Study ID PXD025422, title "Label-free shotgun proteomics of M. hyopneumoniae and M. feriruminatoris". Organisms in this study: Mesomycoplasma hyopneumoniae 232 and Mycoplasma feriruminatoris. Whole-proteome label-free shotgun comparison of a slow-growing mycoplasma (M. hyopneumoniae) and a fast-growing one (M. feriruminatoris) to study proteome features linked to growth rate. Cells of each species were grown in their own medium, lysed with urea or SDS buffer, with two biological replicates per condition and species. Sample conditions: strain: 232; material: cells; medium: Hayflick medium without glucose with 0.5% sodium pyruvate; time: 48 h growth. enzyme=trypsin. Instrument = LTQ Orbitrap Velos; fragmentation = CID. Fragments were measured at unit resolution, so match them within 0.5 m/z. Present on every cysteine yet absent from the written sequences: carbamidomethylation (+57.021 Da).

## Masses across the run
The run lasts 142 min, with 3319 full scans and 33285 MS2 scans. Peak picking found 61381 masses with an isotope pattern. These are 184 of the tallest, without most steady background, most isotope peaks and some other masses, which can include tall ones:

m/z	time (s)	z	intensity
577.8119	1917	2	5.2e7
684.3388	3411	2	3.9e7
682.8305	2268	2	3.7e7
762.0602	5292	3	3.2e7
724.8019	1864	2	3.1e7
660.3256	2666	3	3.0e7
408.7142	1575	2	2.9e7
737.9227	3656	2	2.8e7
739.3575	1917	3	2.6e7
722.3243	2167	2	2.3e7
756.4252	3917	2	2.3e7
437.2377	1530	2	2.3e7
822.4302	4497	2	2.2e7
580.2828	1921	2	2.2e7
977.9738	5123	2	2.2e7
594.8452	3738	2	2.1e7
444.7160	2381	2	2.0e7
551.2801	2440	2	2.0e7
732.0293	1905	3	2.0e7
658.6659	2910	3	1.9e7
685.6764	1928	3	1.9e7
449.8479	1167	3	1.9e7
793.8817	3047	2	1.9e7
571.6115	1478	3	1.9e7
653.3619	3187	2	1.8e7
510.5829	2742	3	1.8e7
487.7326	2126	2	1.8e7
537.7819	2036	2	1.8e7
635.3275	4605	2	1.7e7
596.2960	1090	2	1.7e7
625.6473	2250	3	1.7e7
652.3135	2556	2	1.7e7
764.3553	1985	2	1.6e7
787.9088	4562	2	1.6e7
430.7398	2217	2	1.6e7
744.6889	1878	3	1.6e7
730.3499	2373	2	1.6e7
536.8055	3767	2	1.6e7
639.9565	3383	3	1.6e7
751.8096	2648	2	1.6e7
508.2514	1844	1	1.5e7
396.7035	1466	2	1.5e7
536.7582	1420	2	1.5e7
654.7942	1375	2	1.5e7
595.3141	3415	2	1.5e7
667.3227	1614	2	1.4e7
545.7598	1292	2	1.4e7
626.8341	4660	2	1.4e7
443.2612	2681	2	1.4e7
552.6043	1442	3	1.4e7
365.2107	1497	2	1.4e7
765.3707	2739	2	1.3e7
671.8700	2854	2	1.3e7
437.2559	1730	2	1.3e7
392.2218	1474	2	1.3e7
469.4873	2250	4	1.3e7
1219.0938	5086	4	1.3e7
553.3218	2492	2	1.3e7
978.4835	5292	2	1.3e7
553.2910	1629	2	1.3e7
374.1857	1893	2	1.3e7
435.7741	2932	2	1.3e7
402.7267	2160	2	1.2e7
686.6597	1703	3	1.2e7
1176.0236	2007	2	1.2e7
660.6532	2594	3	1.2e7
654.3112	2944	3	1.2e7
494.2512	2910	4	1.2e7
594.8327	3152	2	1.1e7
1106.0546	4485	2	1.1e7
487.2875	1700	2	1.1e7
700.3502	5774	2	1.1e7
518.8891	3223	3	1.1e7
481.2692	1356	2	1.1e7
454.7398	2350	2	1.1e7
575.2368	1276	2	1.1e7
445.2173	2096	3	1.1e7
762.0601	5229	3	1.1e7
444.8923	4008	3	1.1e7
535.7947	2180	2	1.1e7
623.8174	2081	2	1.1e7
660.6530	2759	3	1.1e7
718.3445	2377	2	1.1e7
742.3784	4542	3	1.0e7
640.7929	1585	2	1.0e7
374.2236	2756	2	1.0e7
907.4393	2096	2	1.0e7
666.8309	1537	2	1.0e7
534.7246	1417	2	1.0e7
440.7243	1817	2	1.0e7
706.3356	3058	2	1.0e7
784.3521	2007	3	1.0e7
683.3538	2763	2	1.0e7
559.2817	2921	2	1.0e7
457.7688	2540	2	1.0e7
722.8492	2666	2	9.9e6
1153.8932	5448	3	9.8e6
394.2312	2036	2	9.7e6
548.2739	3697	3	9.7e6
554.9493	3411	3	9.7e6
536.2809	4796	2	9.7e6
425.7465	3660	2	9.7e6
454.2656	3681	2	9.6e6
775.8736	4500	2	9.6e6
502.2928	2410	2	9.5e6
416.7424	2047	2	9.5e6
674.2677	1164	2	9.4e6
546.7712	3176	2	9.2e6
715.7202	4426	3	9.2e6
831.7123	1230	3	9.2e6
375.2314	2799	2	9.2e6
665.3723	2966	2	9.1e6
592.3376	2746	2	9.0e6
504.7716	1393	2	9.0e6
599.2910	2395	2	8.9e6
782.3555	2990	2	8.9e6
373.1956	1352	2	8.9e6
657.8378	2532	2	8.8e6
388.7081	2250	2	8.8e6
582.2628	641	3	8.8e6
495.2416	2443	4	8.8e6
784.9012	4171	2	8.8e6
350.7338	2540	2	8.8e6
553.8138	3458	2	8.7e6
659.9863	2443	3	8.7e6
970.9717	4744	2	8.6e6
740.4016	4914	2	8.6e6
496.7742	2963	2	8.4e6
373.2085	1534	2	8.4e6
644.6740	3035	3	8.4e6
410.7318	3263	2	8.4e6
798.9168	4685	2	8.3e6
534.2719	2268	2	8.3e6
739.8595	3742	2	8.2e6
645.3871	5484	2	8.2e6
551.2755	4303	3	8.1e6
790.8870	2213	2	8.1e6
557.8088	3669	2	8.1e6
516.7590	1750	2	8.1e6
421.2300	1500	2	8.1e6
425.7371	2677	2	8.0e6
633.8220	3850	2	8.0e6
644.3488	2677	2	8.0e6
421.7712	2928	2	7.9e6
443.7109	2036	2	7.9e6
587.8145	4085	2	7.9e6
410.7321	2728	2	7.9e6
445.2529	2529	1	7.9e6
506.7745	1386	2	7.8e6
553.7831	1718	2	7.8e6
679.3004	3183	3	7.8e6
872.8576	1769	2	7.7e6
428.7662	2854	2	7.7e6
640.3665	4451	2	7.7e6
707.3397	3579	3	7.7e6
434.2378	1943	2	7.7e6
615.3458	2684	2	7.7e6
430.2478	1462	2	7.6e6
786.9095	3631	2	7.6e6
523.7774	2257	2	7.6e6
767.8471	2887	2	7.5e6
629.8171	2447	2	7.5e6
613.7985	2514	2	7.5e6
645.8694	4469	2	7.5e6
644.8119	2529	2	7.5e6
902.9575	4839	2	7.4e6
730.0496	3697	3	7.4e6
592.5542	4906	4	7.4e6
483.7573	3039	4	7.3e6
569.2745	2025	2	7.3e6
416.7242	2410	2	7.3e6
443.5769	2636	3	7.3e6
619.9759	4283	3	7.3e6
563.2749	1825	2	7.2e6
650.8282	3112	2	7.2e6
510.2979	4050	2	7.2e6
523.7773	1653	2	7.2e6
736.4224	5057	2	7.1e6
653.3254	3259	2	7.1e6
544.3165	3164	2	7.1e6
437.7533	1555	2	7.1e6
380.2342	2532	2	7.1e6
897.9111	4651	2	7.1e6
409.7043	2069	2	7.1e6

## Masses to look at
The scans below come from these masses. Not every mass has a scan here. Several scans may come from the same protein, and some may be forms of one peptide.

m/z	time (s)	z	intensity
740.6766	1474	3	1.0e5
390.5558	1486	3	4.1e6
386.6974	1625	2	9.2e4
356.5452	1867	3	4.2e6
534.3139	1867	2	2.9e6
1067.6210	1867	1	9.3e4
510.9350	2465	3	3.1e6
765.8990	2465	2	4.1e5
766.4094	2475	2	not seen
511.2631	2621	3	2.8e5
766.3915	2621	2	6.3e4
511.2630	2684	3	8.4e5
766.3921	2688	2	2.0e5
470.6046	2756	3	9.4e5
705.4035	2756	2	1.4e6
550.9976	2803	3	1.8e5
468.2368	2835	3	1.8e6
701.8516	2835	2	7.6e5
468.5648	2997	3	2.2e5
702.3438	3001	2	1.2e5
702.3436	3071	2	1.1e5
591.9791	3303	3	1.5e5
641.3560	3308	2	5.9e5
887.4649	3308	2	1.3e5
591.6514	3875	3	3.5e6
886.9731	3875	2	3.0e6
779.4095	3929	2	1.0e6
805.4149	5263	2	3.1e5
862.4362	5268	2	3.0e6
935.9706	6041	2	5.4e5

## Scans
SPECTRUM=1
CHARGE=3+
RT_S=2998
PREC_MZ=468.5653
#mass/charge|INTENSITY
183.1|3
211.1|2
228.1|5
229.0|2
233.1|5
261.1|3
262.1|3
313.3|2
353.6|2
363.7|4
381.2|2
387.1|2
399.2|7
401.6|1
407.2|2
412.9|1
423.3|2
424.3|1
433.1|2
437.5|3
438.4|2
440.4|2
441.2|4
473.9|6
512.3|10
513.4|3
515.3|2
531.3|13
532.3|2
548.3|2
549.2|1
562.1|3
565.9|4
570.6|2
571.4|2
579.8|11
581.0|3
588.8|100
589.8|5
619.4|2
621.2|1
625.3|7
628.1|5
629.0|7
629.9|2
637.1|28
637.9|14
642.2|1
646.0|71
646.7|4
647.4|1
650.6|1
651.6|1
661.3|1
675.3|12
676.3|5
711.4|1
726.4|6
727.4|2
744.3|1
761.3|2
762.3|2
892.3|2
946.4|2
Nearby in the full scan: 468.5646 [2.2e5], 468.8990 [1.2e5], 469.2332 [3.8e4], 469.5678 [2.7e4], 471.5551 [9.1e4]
Candidate peptides: {"LNN[Deamidated]DGYTLIHDK": "secure"}
Protein: Uncharacterized protein (mhp493, Q600G2, Mesomycoplasma hyopneumoniae)
Fragment matches:
588.8,y10^2
646.0,y11^2
637.1,y11-18^2 or y11-17^2
531.3,y9^2
579.8,y10-18^2
512.3,y4
625.3,y5
399.2,y3
473.9,y8^2
726.4,y6
228.1,b2
363.7,y6^2
441.2,b4-17
513.4,y4 isotope
761.3,b7-18
313.3,y5^2
211.1,b2-17
727.4,y6 isotope
892.3,b8
946.4,y8

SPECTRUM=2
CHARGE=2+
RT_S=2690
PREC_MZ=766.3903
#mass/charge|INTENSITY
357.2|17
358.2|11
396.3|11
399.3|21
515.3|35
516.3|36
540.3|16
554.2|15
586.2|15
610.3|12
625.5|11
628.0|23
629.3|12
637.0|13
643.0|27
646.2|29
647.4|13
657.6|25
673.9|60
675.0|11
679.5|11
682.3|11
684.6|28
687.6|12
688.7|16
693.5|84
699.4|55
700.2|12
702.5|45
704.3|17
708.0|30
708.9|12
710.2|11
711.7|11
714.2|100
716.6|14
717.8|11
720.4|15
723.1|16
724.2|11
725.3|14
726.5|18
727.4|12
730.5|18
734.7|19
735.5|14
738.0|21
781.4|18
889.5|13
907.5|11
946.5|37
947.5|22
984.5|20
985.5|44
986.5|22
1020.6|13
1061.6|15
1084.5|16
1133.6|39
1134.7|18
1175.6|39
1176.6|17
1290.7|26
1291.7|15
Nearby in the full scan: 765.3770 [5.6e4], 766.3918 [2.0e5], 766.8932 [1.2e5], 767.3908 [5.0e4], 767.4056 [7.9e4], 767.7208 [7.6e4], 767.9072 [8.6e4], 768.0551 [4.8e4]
Relative to scan 1, this peptide measures about 128.09 Da heavier. The peaks in common include that scan's y3, y5, y6 and y8. Moved by the same mass: that scan's b8 to 1020.6 (b9 here).
Candidate peptides: {"KLN[Deamidated]NDGYTLIHDK": "probable", "KLNN[Deamidated]DGYTLIHDK": "outside chance"}
Protein: Uncharacterized protein (mhp493, Q600G2, Mesomycoplasma hyopneumoniae)
Fragment matches (first sequence):
693.5,b12^2 or y12-18^2
702.5,y12^2
1175.6,y10
1133.6,b10
946.5,y8
1290.7,y11
947.5,y8 isotope
399.3,y3
1134.7,b10 isotope
726.5,y6
357.2,b3
1176.6,y10 isotope
1291.7,y11 isotope
586.2,b5
1061.6,y9
889.5,y7
1020.6,b9
625.5,y5
907.5,b8

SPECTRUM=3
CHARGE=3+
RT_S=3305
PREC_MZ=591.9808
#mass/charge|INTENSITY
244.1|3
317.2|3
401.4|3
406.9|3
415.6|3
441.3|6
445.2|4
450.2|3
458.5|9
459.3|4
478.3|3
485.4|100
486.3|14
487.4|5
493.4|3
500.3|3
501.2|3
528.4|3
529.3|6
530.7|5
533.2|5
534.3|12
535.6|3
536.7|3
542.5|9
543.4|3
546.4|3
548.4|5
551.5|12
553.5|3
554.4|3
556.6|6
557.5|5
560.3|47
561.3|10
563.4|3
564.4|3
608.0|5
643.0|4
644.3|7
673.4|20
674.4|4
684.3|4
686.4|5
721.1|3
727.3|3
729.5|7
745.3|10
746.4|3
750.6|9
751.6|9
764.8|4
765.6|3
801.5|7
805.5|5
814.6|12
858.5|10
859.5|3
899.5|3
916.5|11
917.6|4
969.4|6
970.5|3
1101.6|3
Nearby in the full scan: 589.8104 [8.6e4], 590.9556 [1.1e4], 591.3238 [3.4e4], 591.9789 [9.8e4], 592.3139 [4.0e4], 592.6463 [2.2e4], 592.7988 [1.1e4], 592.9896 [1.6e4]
Candidate peptides: {"SKLEADTIDQLN[Deamidated]QAVK": "probable", "SKLEADTIDQLNQ[Deamidated]AVK": "outside chance"}
Protein: Uncharacterized protein (mhp493, Q600G2, Mesomycoplasma hyopneumoniae)
Fragment matches (first sequence):
560.3,y5
673.4,y6
814.6,b15^2
551.5,b10^2
916.5,y8
858.5,b8
745.3,b7
561.3,y5 isotope
542.5,b10-18^2
458.5,b4 or y8^2
801.5,y7
729.5,b13^2
644.3,b6
529.3,b5
608.0,b11^2
674.4,y6 isotope
445.2,y4
917.6,y8 isotope
746.4,b7 isotope
859.5,b8 isotope
1101.6,b10
317.2,y3

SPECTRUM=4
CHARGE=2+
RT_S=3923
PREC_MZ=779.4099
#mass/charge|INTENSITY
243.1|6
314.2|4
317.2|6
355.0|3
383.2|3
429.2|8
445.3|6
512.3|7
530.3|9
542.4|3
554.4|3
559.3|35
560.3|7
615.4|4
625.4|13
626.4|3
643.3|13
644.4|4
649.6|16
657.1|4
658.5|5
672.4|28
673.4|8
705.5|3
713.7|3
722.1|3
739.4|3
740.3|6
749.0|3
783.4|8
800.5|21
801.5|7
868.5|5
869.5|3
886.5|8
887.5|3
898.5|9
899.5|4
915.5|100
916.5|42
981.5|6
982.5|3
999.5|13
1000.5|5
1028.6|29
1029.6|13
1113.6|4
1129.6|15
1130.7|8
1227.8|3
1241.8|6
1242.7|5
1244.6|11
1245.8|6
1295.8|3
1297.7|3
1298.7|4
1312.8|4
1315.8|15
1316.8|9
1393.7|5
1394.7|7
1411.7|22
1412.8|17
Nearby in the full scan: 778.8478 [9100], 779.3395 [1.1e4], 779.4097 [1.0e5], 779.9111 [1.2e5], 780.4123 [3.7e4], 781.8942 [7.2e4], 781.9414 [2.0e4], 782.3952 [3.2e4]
Candidate peptides: {"LEADTIDQLNQAVK": "secure"}
Protein: Uncharacterized protein (mhp493, Q600G2, Mesomycoplasma hyopneumoniae)
Fragment matches:
915.5,y8
916.5,y8 isotope
559.3,y5
1028.6,y9
672.4,y6
1411.7,b13
800.5,y7
1412.8,b13 isotope
649.6,y12-18^2
1129.6,y10
1315.8,y12
625.4,b6-18
643.3,b6
1029.6,y9 isotope
999.5,b9
1244.6,y11
530.3,b5
898.5,y8-17
1316.8,y12 isotope
673.4,y6 isotope
429.2,b4
1130.7,y10 isotope
886.5,b8
783.4,y7-17
1394.7,b13-17
801.5,y7 isotope
560.3,y5 isotope
512.3,b5-18
243.1,b2
1245.8,y11 isotope
1241.8,b11
981.5,b9-18
445.3,y4
740.3,b7-18
317.2,y3
868.5,b8-18
1242.7,b11 isotope
658.5,y12^2
1000.5,b9 isotope
1393.7,b13-18
644.4,b6 isotope
314.2,b3
1113.6,b10
615.4,a6
899.5,y8-17 isotope
1298.7,y12-17
542.4,y5-17
626.4,b6-18 isotope
887.5,b8 isotope
1297.7,y12-18

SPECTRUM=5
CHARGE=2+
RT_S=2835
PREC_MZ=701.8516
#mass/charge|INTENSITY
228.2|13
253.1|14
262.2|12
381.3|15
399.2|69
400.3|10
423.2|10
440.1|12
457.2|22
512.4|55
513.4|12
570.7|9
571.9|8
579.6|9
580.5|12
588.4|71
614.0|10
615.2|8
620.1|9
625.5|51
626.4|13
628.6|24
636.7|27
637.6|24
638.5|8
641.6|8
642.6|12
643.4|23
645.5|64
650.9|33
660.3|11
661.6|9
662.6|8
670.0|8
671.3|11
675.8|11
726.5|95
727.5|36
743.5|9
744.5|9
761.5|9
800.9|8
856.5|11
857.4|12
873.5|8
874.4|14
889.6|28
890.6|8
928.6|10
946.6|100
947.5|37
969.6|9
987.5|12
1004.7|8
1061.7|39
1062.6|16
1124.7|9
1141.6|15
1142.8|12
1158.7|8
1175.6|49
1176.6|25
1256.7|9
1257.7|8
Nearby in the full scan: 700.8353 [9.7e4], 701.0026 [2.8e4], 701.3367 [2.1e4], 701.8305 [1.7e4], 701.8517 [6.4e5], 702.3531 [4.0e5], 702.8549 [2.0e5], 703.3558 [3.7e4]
Relative to scan 1, this peptide measures about 0.99 Da lighter. Shared peaks include that scan's b2, y3, y4, y5, y6, y8, y10^2 and y11^2.
Candidate peptides: {"LNNDGYTLIHDK": "secure"}
Protein: Uncharacterized protein (mhp493, Q600G2, Mesomycoplasma hyopneumoniae)
Fragment matches:
946.6,y8
726.5,y6
588.4,y10^2
399.2,y3
645.5,y11^2
512.4,y4
625.5,y5
1175.6,y10
1061.7,y9
947.5,y8 isotope
727.5,y6 isotope
889.6,y7
1176.6,y10 isotope
457.2,b4
1062.6,y9 isotope
1141.6,b10
381.3,y3-18
874.4,b8-17
228.2,b2
626.4,y5 isotope
1142.8,b10 isotope
513.4,y4 isotope
262.2,y2
987.5,b9-17
660.3,b6-17
400.3,y3 isotope
928.6,y8-18
761.5,b7-17
1124.7,b10-17
1256.7,b11
873.5,b8-18
1004.7,b9
890.6,y7 isotope
1158.7,y10-17
1257.7,b11 isotope

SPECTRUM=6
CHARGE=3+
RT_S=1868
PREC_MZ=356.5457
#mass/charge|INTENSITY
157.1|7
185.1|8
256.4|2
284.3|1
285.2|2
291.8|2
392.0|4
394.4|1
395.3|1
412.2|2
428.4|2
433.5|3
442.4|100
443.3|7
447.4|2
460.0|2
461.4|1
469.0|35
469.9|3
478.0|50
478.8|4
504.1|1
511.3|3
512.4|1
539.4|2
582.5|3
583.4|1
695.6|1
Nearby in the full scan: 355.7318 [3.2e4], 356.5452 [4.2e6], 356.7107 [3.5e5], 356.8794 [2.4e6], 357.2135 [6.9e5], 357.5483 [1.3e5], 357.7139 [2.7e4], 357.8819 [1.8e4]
Candidate peptides: {"LATSLAVQHK": "secure"}
Protein: Uncharacterized protein (mhp493, Q600G2, Mesomycoplasma hyopneumoniae)
Fragment matches:
442.4,y8^2
478.0,y9^2
469.0,y9-18^2
185.1,b2
157.1,a2
392.0,y7^2
511.3,y4
433.5,y8-18^2
582.5,y5
291.8,y5^2
512.4,y4 isotope
583.4,y5 isotope

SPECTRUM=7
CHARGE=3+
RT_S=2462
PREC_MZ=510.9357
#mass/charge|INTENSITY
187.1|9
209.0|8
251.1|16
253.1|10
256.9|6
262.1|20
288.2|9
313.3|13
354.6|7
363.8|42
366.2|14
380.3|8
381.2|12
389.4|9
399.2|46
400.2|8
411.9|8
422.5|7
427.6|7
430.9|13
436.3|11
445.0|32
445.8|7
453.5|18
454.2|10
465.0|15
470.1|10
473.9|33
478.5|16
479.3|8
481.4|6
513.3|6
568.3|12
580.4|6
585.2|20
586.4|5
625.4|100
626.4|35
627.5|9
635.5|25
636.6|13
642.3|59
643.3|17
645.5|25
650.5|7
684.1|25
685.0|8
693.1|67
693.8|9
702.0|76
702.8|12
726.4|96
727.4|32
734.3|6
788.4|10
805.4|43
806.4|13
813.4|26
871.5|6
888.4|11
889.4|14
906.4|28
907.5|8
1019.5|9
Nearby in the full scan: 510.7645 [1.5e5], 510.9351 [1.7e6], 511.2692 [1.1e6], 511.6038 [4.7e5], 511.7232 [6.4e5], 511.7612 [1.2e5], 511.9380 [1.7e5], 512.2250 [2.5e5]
Relative to scan 2, this peptide measures about 0.98 Da lighter. Shared peaks include scan 2's y3, y5, y6, y7 and y12^2.
Candidate peptides: {"KLNNDGYTLIHDK": "secure"}
Protein: Uncharacterized protein (mhp493, Q600G2, Mesomycoplasma hyopneumoniae)
Fragment matches:
625.4,y5
726.4,y6
702.0,y12^2
693.1,b12^2
642.3,b6
399.2,y3
805.4,b7
363.8,y6^2
626.4,y5 isotope
473.9,y8^2
445.0,y7^2 or b8-18^2
727.4,y6 isotope
906.4,b8
645.5,y11^2
635.5,b11^2
585.2,b5
262.1,y2
643.3,b6 isotope
889.4,y7
806.4,b7 isotope
568.3,b5-17
888.4,b8-18
436.3,y7-18^2
454.2,b8^2
788.4,b7-17
1019.5,b9
400.2,y3 isotope
907.5,b8 isotope
256.9,y4^2
871.5,y7-18
586.4,b5 isotope

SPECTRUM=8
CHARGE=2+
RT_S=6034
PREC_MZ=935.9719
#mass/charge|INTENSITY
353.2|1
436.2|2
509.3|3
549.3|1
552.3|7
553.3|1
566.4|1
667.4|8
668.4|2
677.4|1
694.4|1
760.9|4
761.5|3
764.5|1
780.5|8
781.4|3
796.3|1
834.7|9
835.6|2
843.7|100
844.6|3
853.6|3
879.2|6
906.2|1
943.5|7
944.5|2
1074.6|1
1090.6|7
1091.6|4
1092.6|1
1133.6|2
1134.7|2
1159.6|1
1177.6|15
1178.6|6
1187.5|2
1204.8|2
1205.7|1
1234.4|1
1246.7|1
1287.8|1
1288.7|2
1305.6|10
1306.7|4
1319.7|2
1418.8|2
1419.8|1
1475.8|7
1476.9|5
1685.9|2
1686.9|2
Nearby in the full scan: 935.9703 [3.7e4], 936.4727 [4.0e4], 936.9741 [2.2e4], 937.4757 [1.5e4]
Candidate peptides: {"NAPLGLQSFYLDTERF": "secure"}
Protein: Uncharacterized protein (mhp493, Q600G2, Mesomycoplasma hyopneumoniae)
Fragment matches:
843.7,y14^2
1177.6,y9
1305.6,y10
834.7,y14-18^2
780.5,y6
667.4,y5
1475.8,y12
552.3,y4
1090.6,y8
943.5,y7
1178.6,y9 isotope
879.2,y15^2
1476.9,y12 isotope
1091.6,b10
1306.7,y10 isotope
853.6,b15^2
1288.7,y10-17
1685.9,y14
1319.7,b12
1418.8,y11
944.5,y7 isotope
668.4,y5 isotope
1686.9,y14 isotope
549.3,b6-17
566.4,b6
694.4,b7
677.4,b7-17
1419.8,y11 isotope
1159.6,y9-18
553.3,y4 isotope
1092.6,b10 isotope

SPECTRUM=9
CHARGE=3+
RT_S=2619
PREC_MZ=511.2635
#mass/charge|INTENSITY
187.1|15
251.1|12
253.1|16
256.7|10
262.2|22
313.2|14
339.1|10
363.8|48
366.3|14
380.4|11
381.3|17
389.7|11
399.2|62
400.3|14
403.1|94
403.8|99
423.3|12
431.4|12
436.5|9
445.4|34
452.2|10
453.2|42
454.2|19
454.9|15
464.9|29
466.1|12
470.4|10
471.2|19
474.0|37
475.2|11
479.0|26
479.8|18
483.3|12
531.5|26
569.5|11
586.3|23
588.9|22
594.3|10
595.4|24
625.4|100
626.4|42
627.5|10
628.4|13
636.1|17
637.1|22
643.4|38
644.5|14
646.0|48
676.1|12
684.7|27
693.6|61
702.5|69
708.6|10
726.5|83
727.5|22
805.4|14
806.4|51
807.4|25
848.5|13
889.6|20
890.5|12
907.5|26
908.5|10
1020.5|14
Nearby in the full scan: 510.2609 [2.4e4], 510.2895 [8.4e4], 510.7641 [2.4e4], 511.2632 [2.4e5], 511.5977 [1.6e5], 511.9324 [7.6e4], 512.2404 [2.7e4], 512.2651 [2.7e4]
Same neutral mass as scan 2, in a different charge state. A modification may sit on another residue here, which would move the fragments between the two sites. Shared peaks include that scan's b5, b8, b9, y3, y5, y6, y7 and y12^2.
Candidate peptides: {"KLNN[Deamidated]DGYTLIHDK": "probable", "KLN[Deamidated]NDGYTLIHDK": "outside chance"}
Protein: Uncharacterized protein (mhp493, Q600G2, Mesomycoplasma hyopneumoniae)
Fragment matches (first sequence):
625.4,y5
403.8,b7^2
726.5,y6
702.5,y12^2
399.2,y3
693.6,b12^2
806.4,b7
363.8,y6^2
646.0,y11^2
626.4,y5 isotope
643.4,b6
474.0,y8^2
445.4,y7^2
531.5,y9^2
907.5,b8
807.4,b7 isotope
586.3,b5
727.5,y6 isotope
588.9,y10^2
262.2,y2
889.6,y7
471.2,b4
636.1,b11^2
644.5,b6 isotope
400.3,y3 isotope
1020.5,b9
313.2,y5^2 or b6-18^2
890.5,y7 isotope
908.5,b8 isotope
256.7,y4^2

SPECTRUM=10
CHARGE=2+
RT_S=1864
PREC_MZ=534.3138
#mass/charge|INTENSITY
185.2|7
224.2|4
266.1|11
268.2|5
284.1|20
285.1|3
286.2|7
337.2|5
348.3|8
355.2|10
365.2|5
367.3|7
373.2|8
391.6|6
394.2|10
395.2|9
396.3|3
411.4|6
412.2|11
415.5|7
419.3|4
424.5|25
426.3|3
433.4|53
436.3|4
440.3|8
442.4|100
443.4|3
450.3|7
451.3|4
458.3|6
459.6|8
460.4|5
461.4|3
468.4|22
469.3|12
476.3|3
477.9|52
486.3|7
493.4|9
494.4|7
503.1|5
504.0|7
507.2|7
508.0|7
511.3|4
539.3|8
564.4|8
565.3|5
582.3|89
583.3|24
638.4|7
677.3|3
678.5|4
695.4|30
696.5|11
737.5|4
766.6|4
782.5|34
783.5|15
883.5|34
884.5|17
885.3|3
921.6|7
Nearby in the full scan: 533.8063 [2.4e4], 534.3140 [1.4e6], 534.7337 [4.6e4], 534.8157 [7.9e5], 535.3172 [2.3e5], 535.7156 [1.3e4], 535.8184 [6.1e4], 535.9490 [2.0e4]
The same neutral mass as scan 6, in a different charge state and at about the same time. Recurring here: scan 6's b2, y4, y5, y8^2 and y9^2.
Candidate peptides: {"LATSLAVQHK": "secure"}
Protein: Uncharacterized protein (mhp493, Q600G2, Mesomycoplasma hyopneumoniae)
Fragment matches:
442.4,y8^2
582.3,y5
433.4,y8-18^2
477.9,y9^2
883.5,y8
782.5,y7
695.4,y6
583.3,y5 isotope
284.1,y2
884.5,y8 isotope
783.5,y7 isotope
266.1,y2-18
696.5,y6 isotope
412.2,y3
355.2,b4-18
394.2,y3-18
493.4,y4-18
373.2,b4
539.3,b6-18
348.3,y6^2
921.6,b9
486.3,b5
286.2,b3
185.2,b2
638.4,b7-18
458.3,a5
268.2,b3-18
678.5,y6-17
511.3,y4

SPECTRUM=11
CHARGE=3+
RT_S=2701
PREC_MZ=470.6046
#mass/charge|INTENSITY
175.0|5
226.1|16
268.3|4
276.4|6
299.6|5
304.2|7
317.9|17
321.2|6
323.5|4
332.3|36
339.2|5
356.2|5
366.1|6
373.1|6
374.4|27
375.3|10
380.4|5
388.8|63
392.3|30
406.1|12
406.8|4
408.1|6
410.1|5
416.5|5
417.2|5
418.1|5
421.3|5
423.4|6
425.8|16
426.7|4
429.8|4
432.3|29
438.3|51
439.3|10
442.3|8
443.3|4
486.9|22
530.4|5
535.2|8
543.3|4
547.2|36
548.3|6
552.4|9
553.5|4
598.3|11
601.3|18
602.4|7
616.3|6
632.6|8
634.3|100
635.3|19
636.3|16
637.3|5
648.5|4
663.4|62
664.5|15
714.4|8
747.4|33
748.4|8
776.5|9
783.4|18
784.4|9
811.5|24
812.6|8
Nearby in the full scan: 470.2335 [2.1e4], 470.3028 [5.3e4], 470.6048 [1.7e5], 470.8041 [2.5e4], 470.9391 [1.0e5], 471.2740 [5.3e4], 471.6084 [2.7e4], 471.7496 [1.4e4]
Candidate peptides: {"KPVIPQISSSPEK": "secure"}
Protein: Uncharacterized protein (mhp493, Q600G2, Mesomycoplasma hyopneumoniae)
Fragment matches:
634.3,y6
388.8,b7^2
663.4,b6
438.3,b4 or y8^2
332.3,b6^2
547.2,y5
747.4,y7
432.3,b8^2
374.4,y7^2
486.9,y9^2
635.3,y6 isotope
317.9,y6^2
226.1,b2
664.5,b6 isotope
776.5,b7
535.2,b5
748.4,y7 isotope
442.3,y4-18
548.3,y5 isotope
616.3,y6-18
373.1,y3
356.2,y3-17
543.3,y10^2

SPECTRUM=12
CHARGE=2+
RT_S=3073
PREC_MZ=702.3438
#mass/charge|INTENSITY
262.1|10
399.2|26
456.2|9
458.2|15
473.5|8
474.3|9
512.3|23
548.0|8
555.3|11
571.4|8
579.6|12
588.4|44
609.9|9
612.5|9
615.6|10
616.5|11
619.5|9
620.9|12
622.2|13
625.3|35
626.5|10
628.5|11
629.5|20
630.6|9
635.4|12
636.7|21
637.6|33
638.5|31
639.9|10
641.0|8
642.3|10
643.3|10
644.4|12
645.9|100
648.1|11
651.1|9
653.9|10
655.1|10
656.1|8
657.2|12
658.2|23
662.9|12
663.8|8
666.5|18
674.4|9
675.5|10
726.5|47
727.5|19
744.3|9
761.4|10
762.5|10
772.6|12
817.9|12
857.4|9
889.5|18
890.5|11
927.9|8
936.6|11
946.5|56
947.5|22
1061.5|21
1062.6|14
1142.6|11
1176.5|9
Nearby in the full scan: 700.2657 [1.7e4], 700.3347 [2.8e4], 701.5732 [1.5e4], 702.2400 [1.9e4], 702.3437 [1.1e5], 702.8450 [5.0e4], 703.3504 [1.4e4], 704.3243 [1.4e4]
Candidate peptides: {"LN[Deamidated]NDGYTLIHDK": "uncertain", "LNN[Deamidated]DGYTLIHDK": "uncertain"}
Protein: Uncharacterized protein (mhp493, Q600G2, Mesomycoplasma hyopneumoniae)
Fragment matches (first sequence):
645.9,y11^2
946.5,y8
726.5,y6
588.4,y10^2
625.3,y5
399.2,y3
512.3,y4
947.5,y8 isotope
1061.5,y9
727.5,y6 isotope
889.5,y7
458.2,b4
1062.6,y9 isotope
890.5,y7 isotope
1142.6,b10
761.4,b7-18
262.1,y2
473.5,y8^2

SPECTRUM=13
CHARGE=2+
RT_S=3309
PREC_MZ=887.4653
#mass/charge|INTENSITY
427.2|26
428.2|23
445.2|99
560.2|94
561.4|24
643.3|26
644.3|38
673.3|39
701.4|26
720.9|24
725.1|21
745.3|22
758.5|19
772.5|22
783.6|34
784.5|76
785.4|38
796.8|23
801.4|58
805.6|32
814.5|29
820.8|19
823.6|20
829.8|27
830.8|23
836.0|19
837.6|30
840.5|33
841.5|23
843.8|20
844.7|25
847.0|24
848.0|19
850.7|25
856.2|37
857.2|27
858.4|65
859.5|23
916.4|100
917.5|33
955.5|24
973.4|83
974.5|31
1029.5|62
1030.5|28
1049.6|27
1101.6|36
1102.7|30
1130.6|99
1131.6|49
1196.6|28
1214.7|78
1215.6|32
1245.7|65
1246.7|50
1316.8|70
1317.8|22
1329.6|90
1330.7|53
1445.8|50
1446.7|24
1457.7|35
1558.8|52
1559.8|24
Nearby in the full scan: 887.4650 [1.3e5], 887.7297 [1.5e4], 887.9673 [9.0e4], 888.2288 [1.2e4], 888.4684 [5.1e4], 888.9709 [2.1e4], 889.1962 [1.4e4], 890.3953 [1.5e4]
The same neutral mass as scan 3, in a different charge state and at about the same time. Shared peaks include scan 3's b8, b10, b15^2, y4, y5, y6, y7 and y8.
Candidate peptides: {"SKLEADTIDQLN[Deamidated]QAVK": "secure"}
Protein: Uncharacterized protein (mhp493, Q600G2, Mesomycoplasma hyopneumoniae)
Fragment matches:
916.4,y8
445.2,y4
1130.6,y10
560.2,y5
1329.6,b12
973.4,b9
1214.7,b11
1316.8,y12
1245.7,y11
858.4,b8
1029.5,y9
801.4,y7
1330.7,b12 isotope
1558.8,y14
1246.7,y11 isotope
1445.8,y13
1131.6,y10 isotope
673.3,y6
644.3,b6
1101.6,b10
1457.7,b13
917.5,y8 isotope
1215.6,b11 isotope
974.5,b9 isotope
1102.7,b10 isotope
814.5,b15^2
1196.6,b11-18
1030.5,y9 isotope
427.2,y4-18
955.5,b9-18
561.4,y5 isotope
1446.7,y13 isotope
1559.8,y14 isotope
859.5,b8 isotope
745.3,b7
1317.8,y12 isotope

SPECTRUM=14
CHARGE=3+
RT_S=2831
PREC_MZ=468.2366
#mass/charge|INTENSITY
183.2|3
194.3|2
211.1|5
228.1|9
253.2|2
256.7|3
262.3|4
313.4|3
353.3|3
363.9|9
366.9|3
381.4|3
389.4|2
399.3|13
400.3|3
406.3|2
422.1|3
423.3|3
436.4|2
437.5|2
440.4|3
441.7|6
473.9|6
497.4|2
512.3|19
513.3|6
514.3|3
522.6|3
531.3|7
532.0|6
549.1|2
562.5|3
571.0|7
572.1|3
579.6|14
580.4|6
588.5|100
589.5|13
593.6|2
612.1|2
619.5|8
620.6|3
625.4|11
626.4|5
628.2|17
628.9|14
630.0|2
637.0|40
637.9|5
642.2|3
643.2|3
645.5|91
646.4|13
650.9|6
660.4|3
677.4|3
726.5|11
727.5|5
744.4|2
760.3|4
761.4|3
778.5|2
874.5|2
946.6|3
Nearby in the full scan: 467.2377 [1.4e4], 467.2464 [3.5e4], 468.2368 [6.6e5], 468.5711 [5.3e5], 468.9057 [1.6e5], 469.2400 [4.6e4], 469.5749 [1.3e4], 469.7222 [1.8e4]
Same neutral mass as scan 5, at another charge and at about the same time. Shared peaks include that scan's y2, y3, y4, y5, y6, y8, y10^2 and y11^2.
Candidate peptides: {"LNNDGYTLIHDK": "secure"}
Protein: Uncharacterized protein (mhp493, Q600G2, Mesomycoplasma hyopneumoniae)
Fragment matches:
588.5,y10^2
645.5,y11^2
512.3,y4
579.6,y10-18^2 or y10-17^2
399.3,y3
625.4,y5
726.5,y6
228.1,b2
363.9,y6^2
531.3,y9^2
473.9,y8^2
513.3,y4 isotope
626.4,y5 isotope
211.1,b2-17
727.5,y6 isotope
262.3,y2
677.4,b6
946.6,y8
400.3,y3 isotope
778.5,b7

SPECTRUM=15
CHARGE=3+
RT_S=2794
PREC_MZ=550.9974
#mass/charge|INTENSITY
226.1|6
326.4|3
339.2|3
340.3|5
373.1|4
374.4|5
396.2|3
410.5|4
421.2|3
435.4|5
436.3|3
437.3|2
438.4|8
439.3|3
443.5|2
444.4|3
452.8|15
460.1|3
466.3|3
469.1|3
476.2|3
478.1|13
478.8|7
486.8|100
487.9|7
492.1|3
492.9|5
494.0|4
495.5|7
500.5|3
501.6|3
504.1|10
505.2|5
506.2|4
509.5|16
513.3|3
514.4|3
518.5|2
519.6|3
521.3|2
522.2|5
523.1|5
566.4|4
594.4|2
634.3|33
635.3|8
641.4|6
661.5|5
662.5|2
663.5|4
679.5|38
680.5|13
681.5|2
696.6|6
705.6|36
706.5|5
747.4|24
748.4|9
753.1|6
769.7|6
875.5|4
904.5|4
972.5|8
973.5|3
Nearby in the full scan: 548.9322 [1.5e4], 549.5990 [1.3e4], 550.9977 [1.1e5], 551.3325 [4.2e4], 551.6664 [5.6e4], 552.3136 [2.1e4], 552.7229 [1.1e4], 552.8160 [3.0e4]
Compared with scan 11, this peptide measures about 241.18 Da heavier. Shared peaks include scan 11's y3, y6, y7 and y9^2. Shifted by that mass, divided by the ion's charge: scan 11's b6 to 904.5 (b8 here), b6^2 to 452.8 (b8^2 here), b7^2 to 509.5 (b9^2 here), y6^2 to 438.4 (y8^2 here).
Candidate peptides: {"LKKPVIPQISSSPEK": "secure"}
Protein: Uncharacterized protein (mhp493, Q600G2, Mesomycoplasma hyopneumoniae)
Fragment matches:
486.8,y9^2
679.5,b6
705.6,y13^2
634.3,y6
747.4,y7
509.5,b9^2
452.8,b8^2
680.5,b6 isotope
478.1,y9-18^2 or y9-17^2
748.4,y7 isotope
972.5,y9
635.3,y6 isotope
438.4,y8^2
641.4,y12^2
661.5,b6-18
566.4,b5
373.1,y3
904.5,b8
875.5,y8
460.1,y4
973.5,y9 isotope

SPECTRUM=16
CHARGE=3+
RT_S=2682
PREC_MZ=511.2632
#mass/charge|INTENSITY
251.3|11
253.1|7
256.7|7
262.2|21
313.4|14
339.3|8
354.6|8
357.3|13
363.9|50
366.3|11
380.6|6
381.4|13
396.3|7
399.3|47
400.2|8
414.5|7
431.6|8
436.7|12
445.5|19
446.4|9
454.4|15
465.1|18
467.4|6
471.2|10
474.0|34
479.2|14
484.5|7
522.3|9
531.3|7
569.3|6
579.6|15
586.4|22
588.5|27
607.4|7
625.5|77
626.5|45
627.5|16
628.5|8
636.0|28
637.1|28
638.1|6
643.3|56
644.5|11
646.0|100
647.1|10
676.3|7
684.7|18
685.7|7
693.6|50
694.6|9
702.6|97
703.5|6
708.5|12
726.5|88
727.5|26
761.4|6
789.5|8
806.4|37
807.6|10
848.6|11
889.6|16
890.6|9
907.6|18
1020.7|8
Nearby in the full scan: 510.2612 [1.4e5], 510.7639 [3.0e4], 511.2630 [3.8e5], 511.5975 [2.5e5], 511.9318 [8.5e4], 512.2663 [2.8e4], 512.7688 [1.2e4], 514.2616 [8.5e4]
Same precursor as scan 9. A modification may sit on another residue here, which would move the fragments between the two sites. Recurring here: that scan's y6, y6^2, y7, y8^2, y9^2, y10^2, y11^2 and y12^2.
Candidate peptides: {"KLN[Deamidated]NDGYTLIHDK": "favoured", "KLNN[Deamidated]DGYTLIHDK": "outside chance"}
Protein: Uncharacterized protein (mhp493, Q600G2, Mesomycoplasma hyopneumoniae)
Fragment matches (first sequence):
646.0,y11^2
702.6,y12^2
726.5,y6
625.5,y5
643.3,b6
363.9,y6^2
693.6,b12^2
399.3,y3
806.4,b7
474.0,y8^2
636.0,b11^2
588.5,y10^2
727.5,y6 isotope
586.4,b5
262.2,y2
445.5,y7^2 or b8-18^2
907.6,b8
889.6,y7
454.4,b8^2 or b4-17
313.4,y5^2 or b6-18^2
357.3,b3
708.5,y6-18
644.5,b6 isotope
471.2,b4
807.6,b7 isotope
890.6,y7 isotope
522.3,y9-18^2
789.5,b7-17
400.2,y3 isotope
339.3,b3-18
1020.7,b9
531.3,y9^2
256.7,y4^2
607.4,y5-18
569.3,b5-17

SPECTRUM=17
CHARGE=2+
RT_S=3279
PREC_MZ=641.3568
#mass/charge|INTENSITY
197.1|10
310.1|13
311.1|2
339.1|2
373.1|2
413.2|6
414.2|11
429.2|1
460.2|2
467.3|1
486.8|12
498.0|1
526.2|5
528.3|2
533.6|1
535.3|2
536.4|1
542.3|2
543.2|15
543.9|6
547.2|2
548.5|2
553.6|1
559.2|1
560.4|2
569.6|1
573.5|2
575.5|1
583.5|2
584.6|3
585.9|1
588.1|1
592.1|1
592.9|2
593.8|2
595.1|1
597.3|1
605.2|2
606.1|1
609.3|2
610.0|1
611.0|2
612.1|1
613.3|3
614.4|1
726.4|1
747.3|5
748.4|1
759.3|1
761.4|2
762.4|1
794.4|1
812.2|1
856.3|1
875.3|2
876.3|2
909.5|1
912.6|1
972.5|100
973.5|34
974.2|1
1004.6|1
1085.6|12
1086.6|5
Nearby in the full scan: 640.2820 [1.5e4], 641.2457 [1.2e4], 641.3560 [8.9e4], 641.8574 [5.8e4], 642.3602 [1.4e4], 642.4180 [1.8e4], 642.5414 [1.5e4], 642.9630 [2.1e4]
Against scan 11, the neutral mass is about 128.09 Da lighter. The peaks in common include that scan's y5, y7, y9^2 and y10^2.
Candidate peptides: {"PVIPQISSSPEK": "secure"}
Protein: Uncharacterized protein (mhp493, Q600G2, Mesomycoplasma hyopneumoniae)
Fragment matches:
972.5,y9
973.5,y9 isotope
543.2,y10^2
310.1,b3
1085.6,y10
486.8,y9^2
197.1,b2
1086.6,y10 isotope
747.3,y7
547.2,y5
875.3,y8
460.2,y4
748.4,y7 isotope

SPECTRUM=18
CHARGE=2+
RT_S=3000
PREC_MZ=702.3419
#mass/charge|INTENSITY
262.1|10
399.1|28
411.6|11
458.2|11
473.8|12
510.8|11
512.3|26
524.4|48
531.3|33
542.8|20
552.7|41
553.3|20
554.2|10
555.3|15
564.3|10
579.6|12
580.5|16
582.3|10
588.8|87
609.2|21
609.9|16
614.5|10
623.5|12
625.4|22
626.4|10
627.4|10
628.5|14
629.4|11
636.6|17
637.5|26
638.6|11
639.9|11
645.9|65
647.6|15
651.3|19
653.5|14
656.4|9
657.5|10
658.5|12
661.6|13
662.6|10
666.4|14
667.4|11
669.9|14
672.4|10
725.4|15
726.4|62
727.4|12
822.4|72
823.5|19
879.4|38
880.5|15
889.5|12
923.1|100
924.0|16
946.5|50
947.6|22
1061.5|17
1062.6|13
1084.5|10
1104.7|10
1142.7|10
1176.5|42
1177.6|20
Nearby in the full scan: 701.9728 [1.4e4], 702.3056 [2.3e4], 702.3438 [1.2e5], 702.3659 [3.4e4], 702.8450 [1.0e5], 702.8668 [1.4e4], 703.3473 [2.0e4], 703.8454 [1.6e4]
Same neutral mass as scan 1, in a different charge state and at about the same time. Shared peaks include that scan's y4, y5, y6, y8, y8^2, y9^2, y10^2 and y11^2.
Candidate peptides: {"LNN[Deamidated]DGYTLIHDK": "secure"}
Protein: Uncharacterized protein (mhp493, Q600G2, Mesomycoplasma hyopneumoniae)
Fragment matches:
588.8,y10^2
645.9,y11^2
726.4,y6
946.5,y8
1176.5,y10
531.3,y9^2
399.1,y3
512.3,y4
625.4,y5
947.6,y8 isotope
1177.6,y10 isotope
1061.5,y9
1062.6,y9 isotope
727.4,y6 isotope
889.5,y7
473.8,y8^2
458.2,b4
262.1,y2
626.4,y5 isotope

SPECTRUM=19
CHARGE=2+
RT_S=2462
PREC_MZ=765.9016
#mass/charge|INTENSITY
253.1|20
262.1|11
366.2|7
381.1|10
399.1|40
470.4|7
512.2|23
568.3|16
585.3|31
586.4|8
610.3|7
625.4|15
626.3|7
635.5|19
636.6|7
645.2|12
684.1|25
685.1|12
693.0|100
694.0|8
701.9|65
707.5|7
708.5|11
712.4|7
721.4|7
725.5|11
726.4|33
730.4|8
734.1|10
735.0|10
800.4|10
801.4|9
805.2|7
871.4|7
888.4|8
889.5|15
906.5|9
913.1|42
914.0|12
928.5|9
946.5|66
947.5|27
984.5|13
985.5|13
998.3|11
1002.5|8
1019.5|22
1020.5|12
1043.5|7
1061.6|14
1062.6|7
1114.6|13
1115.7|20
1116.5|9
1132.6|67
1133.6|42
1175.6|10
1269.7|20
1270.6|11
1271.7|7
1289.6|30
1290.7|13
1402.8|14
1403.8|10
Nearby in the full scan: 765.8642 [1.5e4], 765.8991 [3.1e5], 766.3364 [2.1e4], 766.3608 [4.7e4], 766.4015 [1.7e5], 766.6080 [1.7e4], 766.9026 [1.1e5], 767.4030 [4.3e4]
Same neutral mass as scan 7, at another charge and at about the same time. Shared peaks include scan 7's b11^2, y2, y3, y5, y6, y7, y11^2 and y12^2.
Candidate peptides: {"KLNNDGYTLIHDK": "secure"}
Protein: Uncharacterized protein (mhp493, Q600G2, Mesomycoplasma hyopneumoniae)
Fragment matches:
693.0,b12^2 or y12-18^2
1132.6,b10
946.5,y8
701.9,y12^2
1133.6,b10 isotope
399.1,y3
726.4,y6
585.3,b5
1289.6,y11
947.5,y8 isotope
512.2,y4
1019.5,b9
1269.7,b11
1115.7,b10-17
635.5,b11^2
568.3,b5-17
625.4,y5
889.5,y7
1061.6,y9
1402.8,y12
1114.6,b10-18
1290.7,y11 isotope
645.2,y11^2
1020.5,b9 isotope
1270.6,b11 isotope
262.1,y2
1403.8,y12 isotope
1175.6,y10
906.5,b8
1116.5,b10-17 isotope
928.5,y8-18
1002.5,b9-17
888.4,b8-18
586.4,b5 isotope
805.2,b7
470.4,b4
1043.5,y9-18
1062.6,y9 isotope
871.4,y7-18
626.3,y5 isotope

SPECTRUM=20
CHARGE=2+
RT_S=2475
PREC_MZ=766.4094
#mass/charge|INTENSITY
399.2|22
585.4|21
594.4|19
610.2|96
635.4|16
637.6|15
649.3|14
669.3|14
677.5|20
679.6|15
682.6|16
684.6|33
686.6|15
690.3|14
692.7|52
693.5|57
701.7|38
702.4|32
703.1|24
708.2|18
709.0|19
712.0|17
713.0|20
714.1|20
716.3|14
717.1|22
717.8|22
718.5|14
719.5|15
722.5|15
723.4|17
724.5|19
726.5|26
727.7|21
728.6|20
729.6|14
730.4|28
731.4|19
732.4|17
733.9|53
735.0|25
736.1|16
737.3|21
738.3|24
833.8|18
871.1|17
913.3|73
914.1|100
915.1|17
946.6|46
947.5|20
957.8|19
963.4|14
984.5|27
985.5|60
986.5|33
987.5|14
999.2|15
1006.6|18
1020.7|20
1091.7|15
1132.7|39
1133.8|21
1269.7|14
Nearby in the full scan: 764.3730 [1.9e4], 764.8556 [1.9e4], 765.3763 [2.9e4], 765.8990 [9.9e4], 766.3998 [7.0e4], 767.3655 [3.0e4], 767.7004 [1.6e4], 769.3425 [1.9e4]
Candidate peptides: {"KLNNDGYTLIHDK at M+1": "probable"}
Protein: Uncharacterized protein (mhp493, Q600G2, Mesomycoplasma hyopneumoniae)
Fragment matches:
946.6,y8
1132.7,b10
726.5,y6
399.2,y3
1133.8,b10 isotope
585.4,b5
947.5,y8 isotope
1269.7,b11

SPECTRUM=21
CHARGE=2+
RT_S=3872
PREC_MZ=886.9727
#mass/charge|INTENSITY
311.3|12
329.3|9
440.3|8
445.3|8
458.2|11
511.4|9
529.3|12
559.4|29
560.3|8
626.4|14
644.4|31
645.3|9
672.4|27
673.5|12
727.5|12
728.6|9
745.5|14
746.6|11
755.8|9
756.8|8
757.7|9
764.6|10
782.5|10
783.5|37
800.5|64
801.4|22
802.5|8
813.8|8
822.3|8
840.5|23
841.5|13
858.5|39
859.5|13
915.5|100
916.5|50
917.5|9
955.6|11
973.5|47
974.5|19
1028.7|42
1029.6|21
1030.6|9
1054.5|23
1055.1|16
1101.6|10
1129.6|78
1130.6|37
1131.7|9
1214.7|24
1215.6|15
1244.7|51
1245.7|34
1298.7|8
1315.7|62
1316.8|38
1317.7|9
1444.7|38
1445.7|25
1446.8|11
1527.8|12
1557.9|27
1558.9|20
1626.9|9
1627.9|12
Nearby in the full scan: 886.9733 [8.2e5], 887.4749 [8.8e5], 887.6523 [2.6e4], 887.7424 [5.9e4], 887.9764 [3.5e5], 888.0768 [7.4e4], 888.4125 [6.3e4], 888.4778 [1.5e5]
Compared with scan 13, the neutral mass is about 0.99 Da lighter. Shared peaks include scan 13's b6, b7, b8, b9, b10, b11 and y4.
Candidate peptides: {"SKLEADTIDQLNQAVK": "secure"}
Protein: Uncharacterized protein (mhp493, Q600G2, Mesomycoplasma hyopneumoniae)
Fragment matches:
915.5,y8
1129.6,y10
800.5,y7
1315.7,y12
1244.7,y11
916.5,y8 isotope
973.5,b9
1028.7,y9
858.5,b8
1316.8,y12 isotope
1444.7,y13
783.5,y7-17
1130.6,y10 isotope
1245.7,y11 isotope
644.4,b6
559.4,y5
1557.9,y14
672.4,y6
1445.7,y13 isotope
1214.7,b11
840.5,b8-18
801.4,y7 isotope
1029.6,y9 isotope
1558.9,y14 isotope
974.5,b9 isotope
1215.6,b11 isotope
626.4,b6-18
745.5,b7
859.5,b8 isotope
529.3,b5
673.5,y6 isotope
1527.8,b14
727.5,b7-18
311.3,b3-18
458.2,b4
764.6,b14^2
1101.6,b10
782.5,y7-18
1626.9,b15
645.3,b6 isotope
511.4,b5-18
329.3,b3
560.3,y5 isotope
1298.7,y12-17
440.3,b4-18
813.8,b15^2
445.3,y4

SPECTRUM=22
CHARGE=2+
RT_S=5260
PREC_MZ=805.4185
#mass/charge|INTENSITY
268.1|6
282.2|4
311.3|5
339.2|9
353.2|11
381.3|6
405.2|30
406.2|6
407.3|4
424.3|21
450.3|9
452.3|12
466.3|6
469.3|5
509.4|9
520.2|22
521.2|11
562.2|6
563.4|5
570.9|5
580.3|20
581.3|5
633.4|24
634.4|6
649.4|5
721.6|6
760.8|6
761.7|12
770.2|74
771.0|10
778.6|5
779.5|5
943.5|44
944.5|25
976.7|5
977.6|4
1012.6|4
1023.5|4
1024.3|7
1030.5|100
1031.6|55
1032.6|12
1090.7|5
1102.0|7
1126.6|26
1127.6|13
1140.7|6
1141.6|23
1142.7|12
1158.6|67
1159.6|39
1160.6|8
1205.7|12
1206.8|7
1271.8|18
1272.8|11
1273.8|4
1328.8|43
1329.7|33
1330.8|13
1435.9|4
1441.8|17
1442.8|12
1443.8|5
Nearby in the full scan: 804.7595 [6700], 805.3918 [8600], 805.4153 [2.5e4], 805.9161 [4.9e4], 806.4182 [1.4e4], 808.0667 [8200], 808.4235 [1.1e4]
Candidate peptides: {"APLGLQSFYLDTER": "secure"}
Protein: Uncharacterized protein (mhp493, Q600G2, Mesomycoplasma hyopneumoniae)
Fragment matches:
1030.5,y8
770.2,y13^2
1158.6,y9
1031.6,y8 isotope
943.5,y7
1328.8,y11
1159.6,y9 isotope
1329.7,y11 isotope
405.2,y3
944.5,y7 isotope
633.4,y5
1141.6,y9-17
520.2,y4
424.3,a5
580.3,b6
1271.8,y10
1441.8,y12
1205.7,b11
452.3,b5
1442.8,y12 isotope
1142.7,y9-17 isotope
1272.8,y10 isotope
339.2,b4
1206.8,b11 isotope
1140.7,y9-18
406.2,y3 isotope
634.4,y5 isotope
721.6,y12^2
1090.7,b10
581.3,b6 isotope
778.6,y6-18
563.4,b6-17
649.4,b7-18
570.9,y9-18^2
311.3,a4
1012.6,y8-18
282.2,b3
977.6,b9
1435.9,b13

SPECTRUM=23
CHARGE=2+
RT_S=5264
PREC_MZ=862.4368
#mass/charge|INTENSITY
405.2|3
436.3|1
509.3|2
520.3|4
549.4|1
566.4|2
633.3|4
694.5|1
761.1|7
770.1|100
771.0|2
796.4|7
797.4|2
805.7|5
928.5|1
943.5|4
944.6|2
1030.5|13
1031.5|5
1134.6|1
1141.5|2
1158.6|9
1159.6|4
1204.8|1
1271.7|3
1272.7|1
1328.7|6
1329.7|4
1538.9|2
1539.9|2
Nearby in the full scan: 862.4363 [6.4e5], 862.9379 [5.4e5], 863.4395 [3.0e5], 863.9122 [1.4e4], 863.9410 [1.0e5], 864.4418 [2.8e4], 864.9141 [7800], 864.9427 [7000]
Against scan 22, this peptide measures about 114.04 Da heavier. The peaks in common include that scan's y4, y5, y7, y8, y9, y10, y11 and y13^2. Shifted by that mass: scan 22's b5 to 566.4 (b6 here), b6 to 694.5 (b7 here), b10 to 1204.8 (b11 here).
Candidate peptides: {"NAPLGLQSFYLDTER": "secure"}
Protein: Uncharacterized protein (mhp493, Q600G2, Mesomycoplasma hyopneumoniae)
Fragment matches:
770.1,y13^2
1030.5,y8
1158.6,y9
796.4,y6
761.1,y13-18^2
1328.7,y11
805.7,y14^2
1031.5,y8 isotope
943.5,y7
633.3,y5
1159.6,y9 isotope
520.3,y4
1329.7,y11 isotope
405.2,y3
1271.7,y10
1539.9,y13 isotope
1538.9,y13
1141.5,y9-17
797.4,y6 isotope
944.6,y7 isotope
566.4,b6
694.5,b7
1272.7,y10 isotope
549.4,b6-17
928.5,b9
436.3,b5-17
1204.8,b11

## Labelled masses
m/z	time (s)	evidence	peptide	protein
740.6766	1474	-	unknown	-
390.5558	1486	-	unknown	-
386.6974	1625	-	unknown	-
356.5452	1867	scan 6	LATSLAVQHK	mhp493
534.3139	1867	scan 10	LATSLAVQHK	mhp493
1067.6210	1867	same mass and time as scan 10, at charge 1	LATSLAVQHK	mhp493
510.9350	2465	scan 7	KLNNDGYTLIHDK	mhp493
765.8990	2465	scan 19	KLNNDGYTLIHDK	mhp493
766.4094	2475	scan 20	KLNNDGYTLIHDK at M+1	mhp493
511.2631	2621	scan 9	KLNN[Deamidated]DGYTLIHDK (site uncertain)	mhp493
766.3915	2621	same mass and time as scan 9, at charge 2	KLNN[Deamidated]DGYTLIHDK (site uncertain)	mhp493
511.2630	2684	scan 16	KLN[Deamidated]NDGYTLIHDK (site uncertain)	mhp493
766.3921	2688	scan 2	KLN[Deamidated]NDGYTLIHDK (site uncertain)	mhp493
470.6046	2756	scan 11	KPVIPQISSSPEK	mhp493
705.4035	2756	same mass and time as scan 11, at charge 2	KPVIPQISSSPEK	mhp493
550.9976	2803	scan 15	LKKPVIPQISSSPEK	mhp493
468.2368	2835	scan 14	LNNDGYTLIHDK	mhp493
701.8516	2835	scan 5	LNNDGYTLIHDK	mhp493
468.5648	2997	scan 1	LNN[Deamidated]DGYTLIHDK	mhp493
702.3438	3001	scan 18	LNN[Deamidated]DGYTLIHDK	mhp493
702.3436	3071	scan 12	LN[Deamidated]NDGYTLIHDK (site uncertain)	mhp493
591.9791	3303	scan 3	SKLEADTIDQLN[Deamidated]QAVK (site uncertain)	mhp493
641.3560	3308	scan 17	PVIPQISSSPEK	mhp493
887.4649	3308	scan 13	SKLEADTIDQLN[Deamidated]QAVK	mhp493
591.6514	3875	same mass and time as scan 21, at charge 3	SKLEADTIDQLNQAVK	mhp493
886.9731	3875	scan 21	SKLEADTIDQLNQAVK	mhp493
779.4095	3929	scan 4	LEADTIDQLNQAVK	mhp493
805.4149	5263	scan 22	APLGLQSFYLDTER	mhp493
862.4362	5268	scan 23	NAPLGLQSFYLDTER	mhp493
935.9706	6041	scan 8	NAPLGLQSFYLDTERF	mhp493

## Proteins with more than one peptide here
- Scans 1, 2, 3, 4, 5, 6, 7, 8, 9, 10, 11, 12, 13, 14, 15, 16, 17, 18, 19, 20, 21, 22 and 23: 11 peptides of Uncharacterized protein (mhp493, Q600G2, Mesomycoplasma hyopneumoniae). These scans cover residues 958-989, 995-1004 and 1013-1040 of its 1879 residues.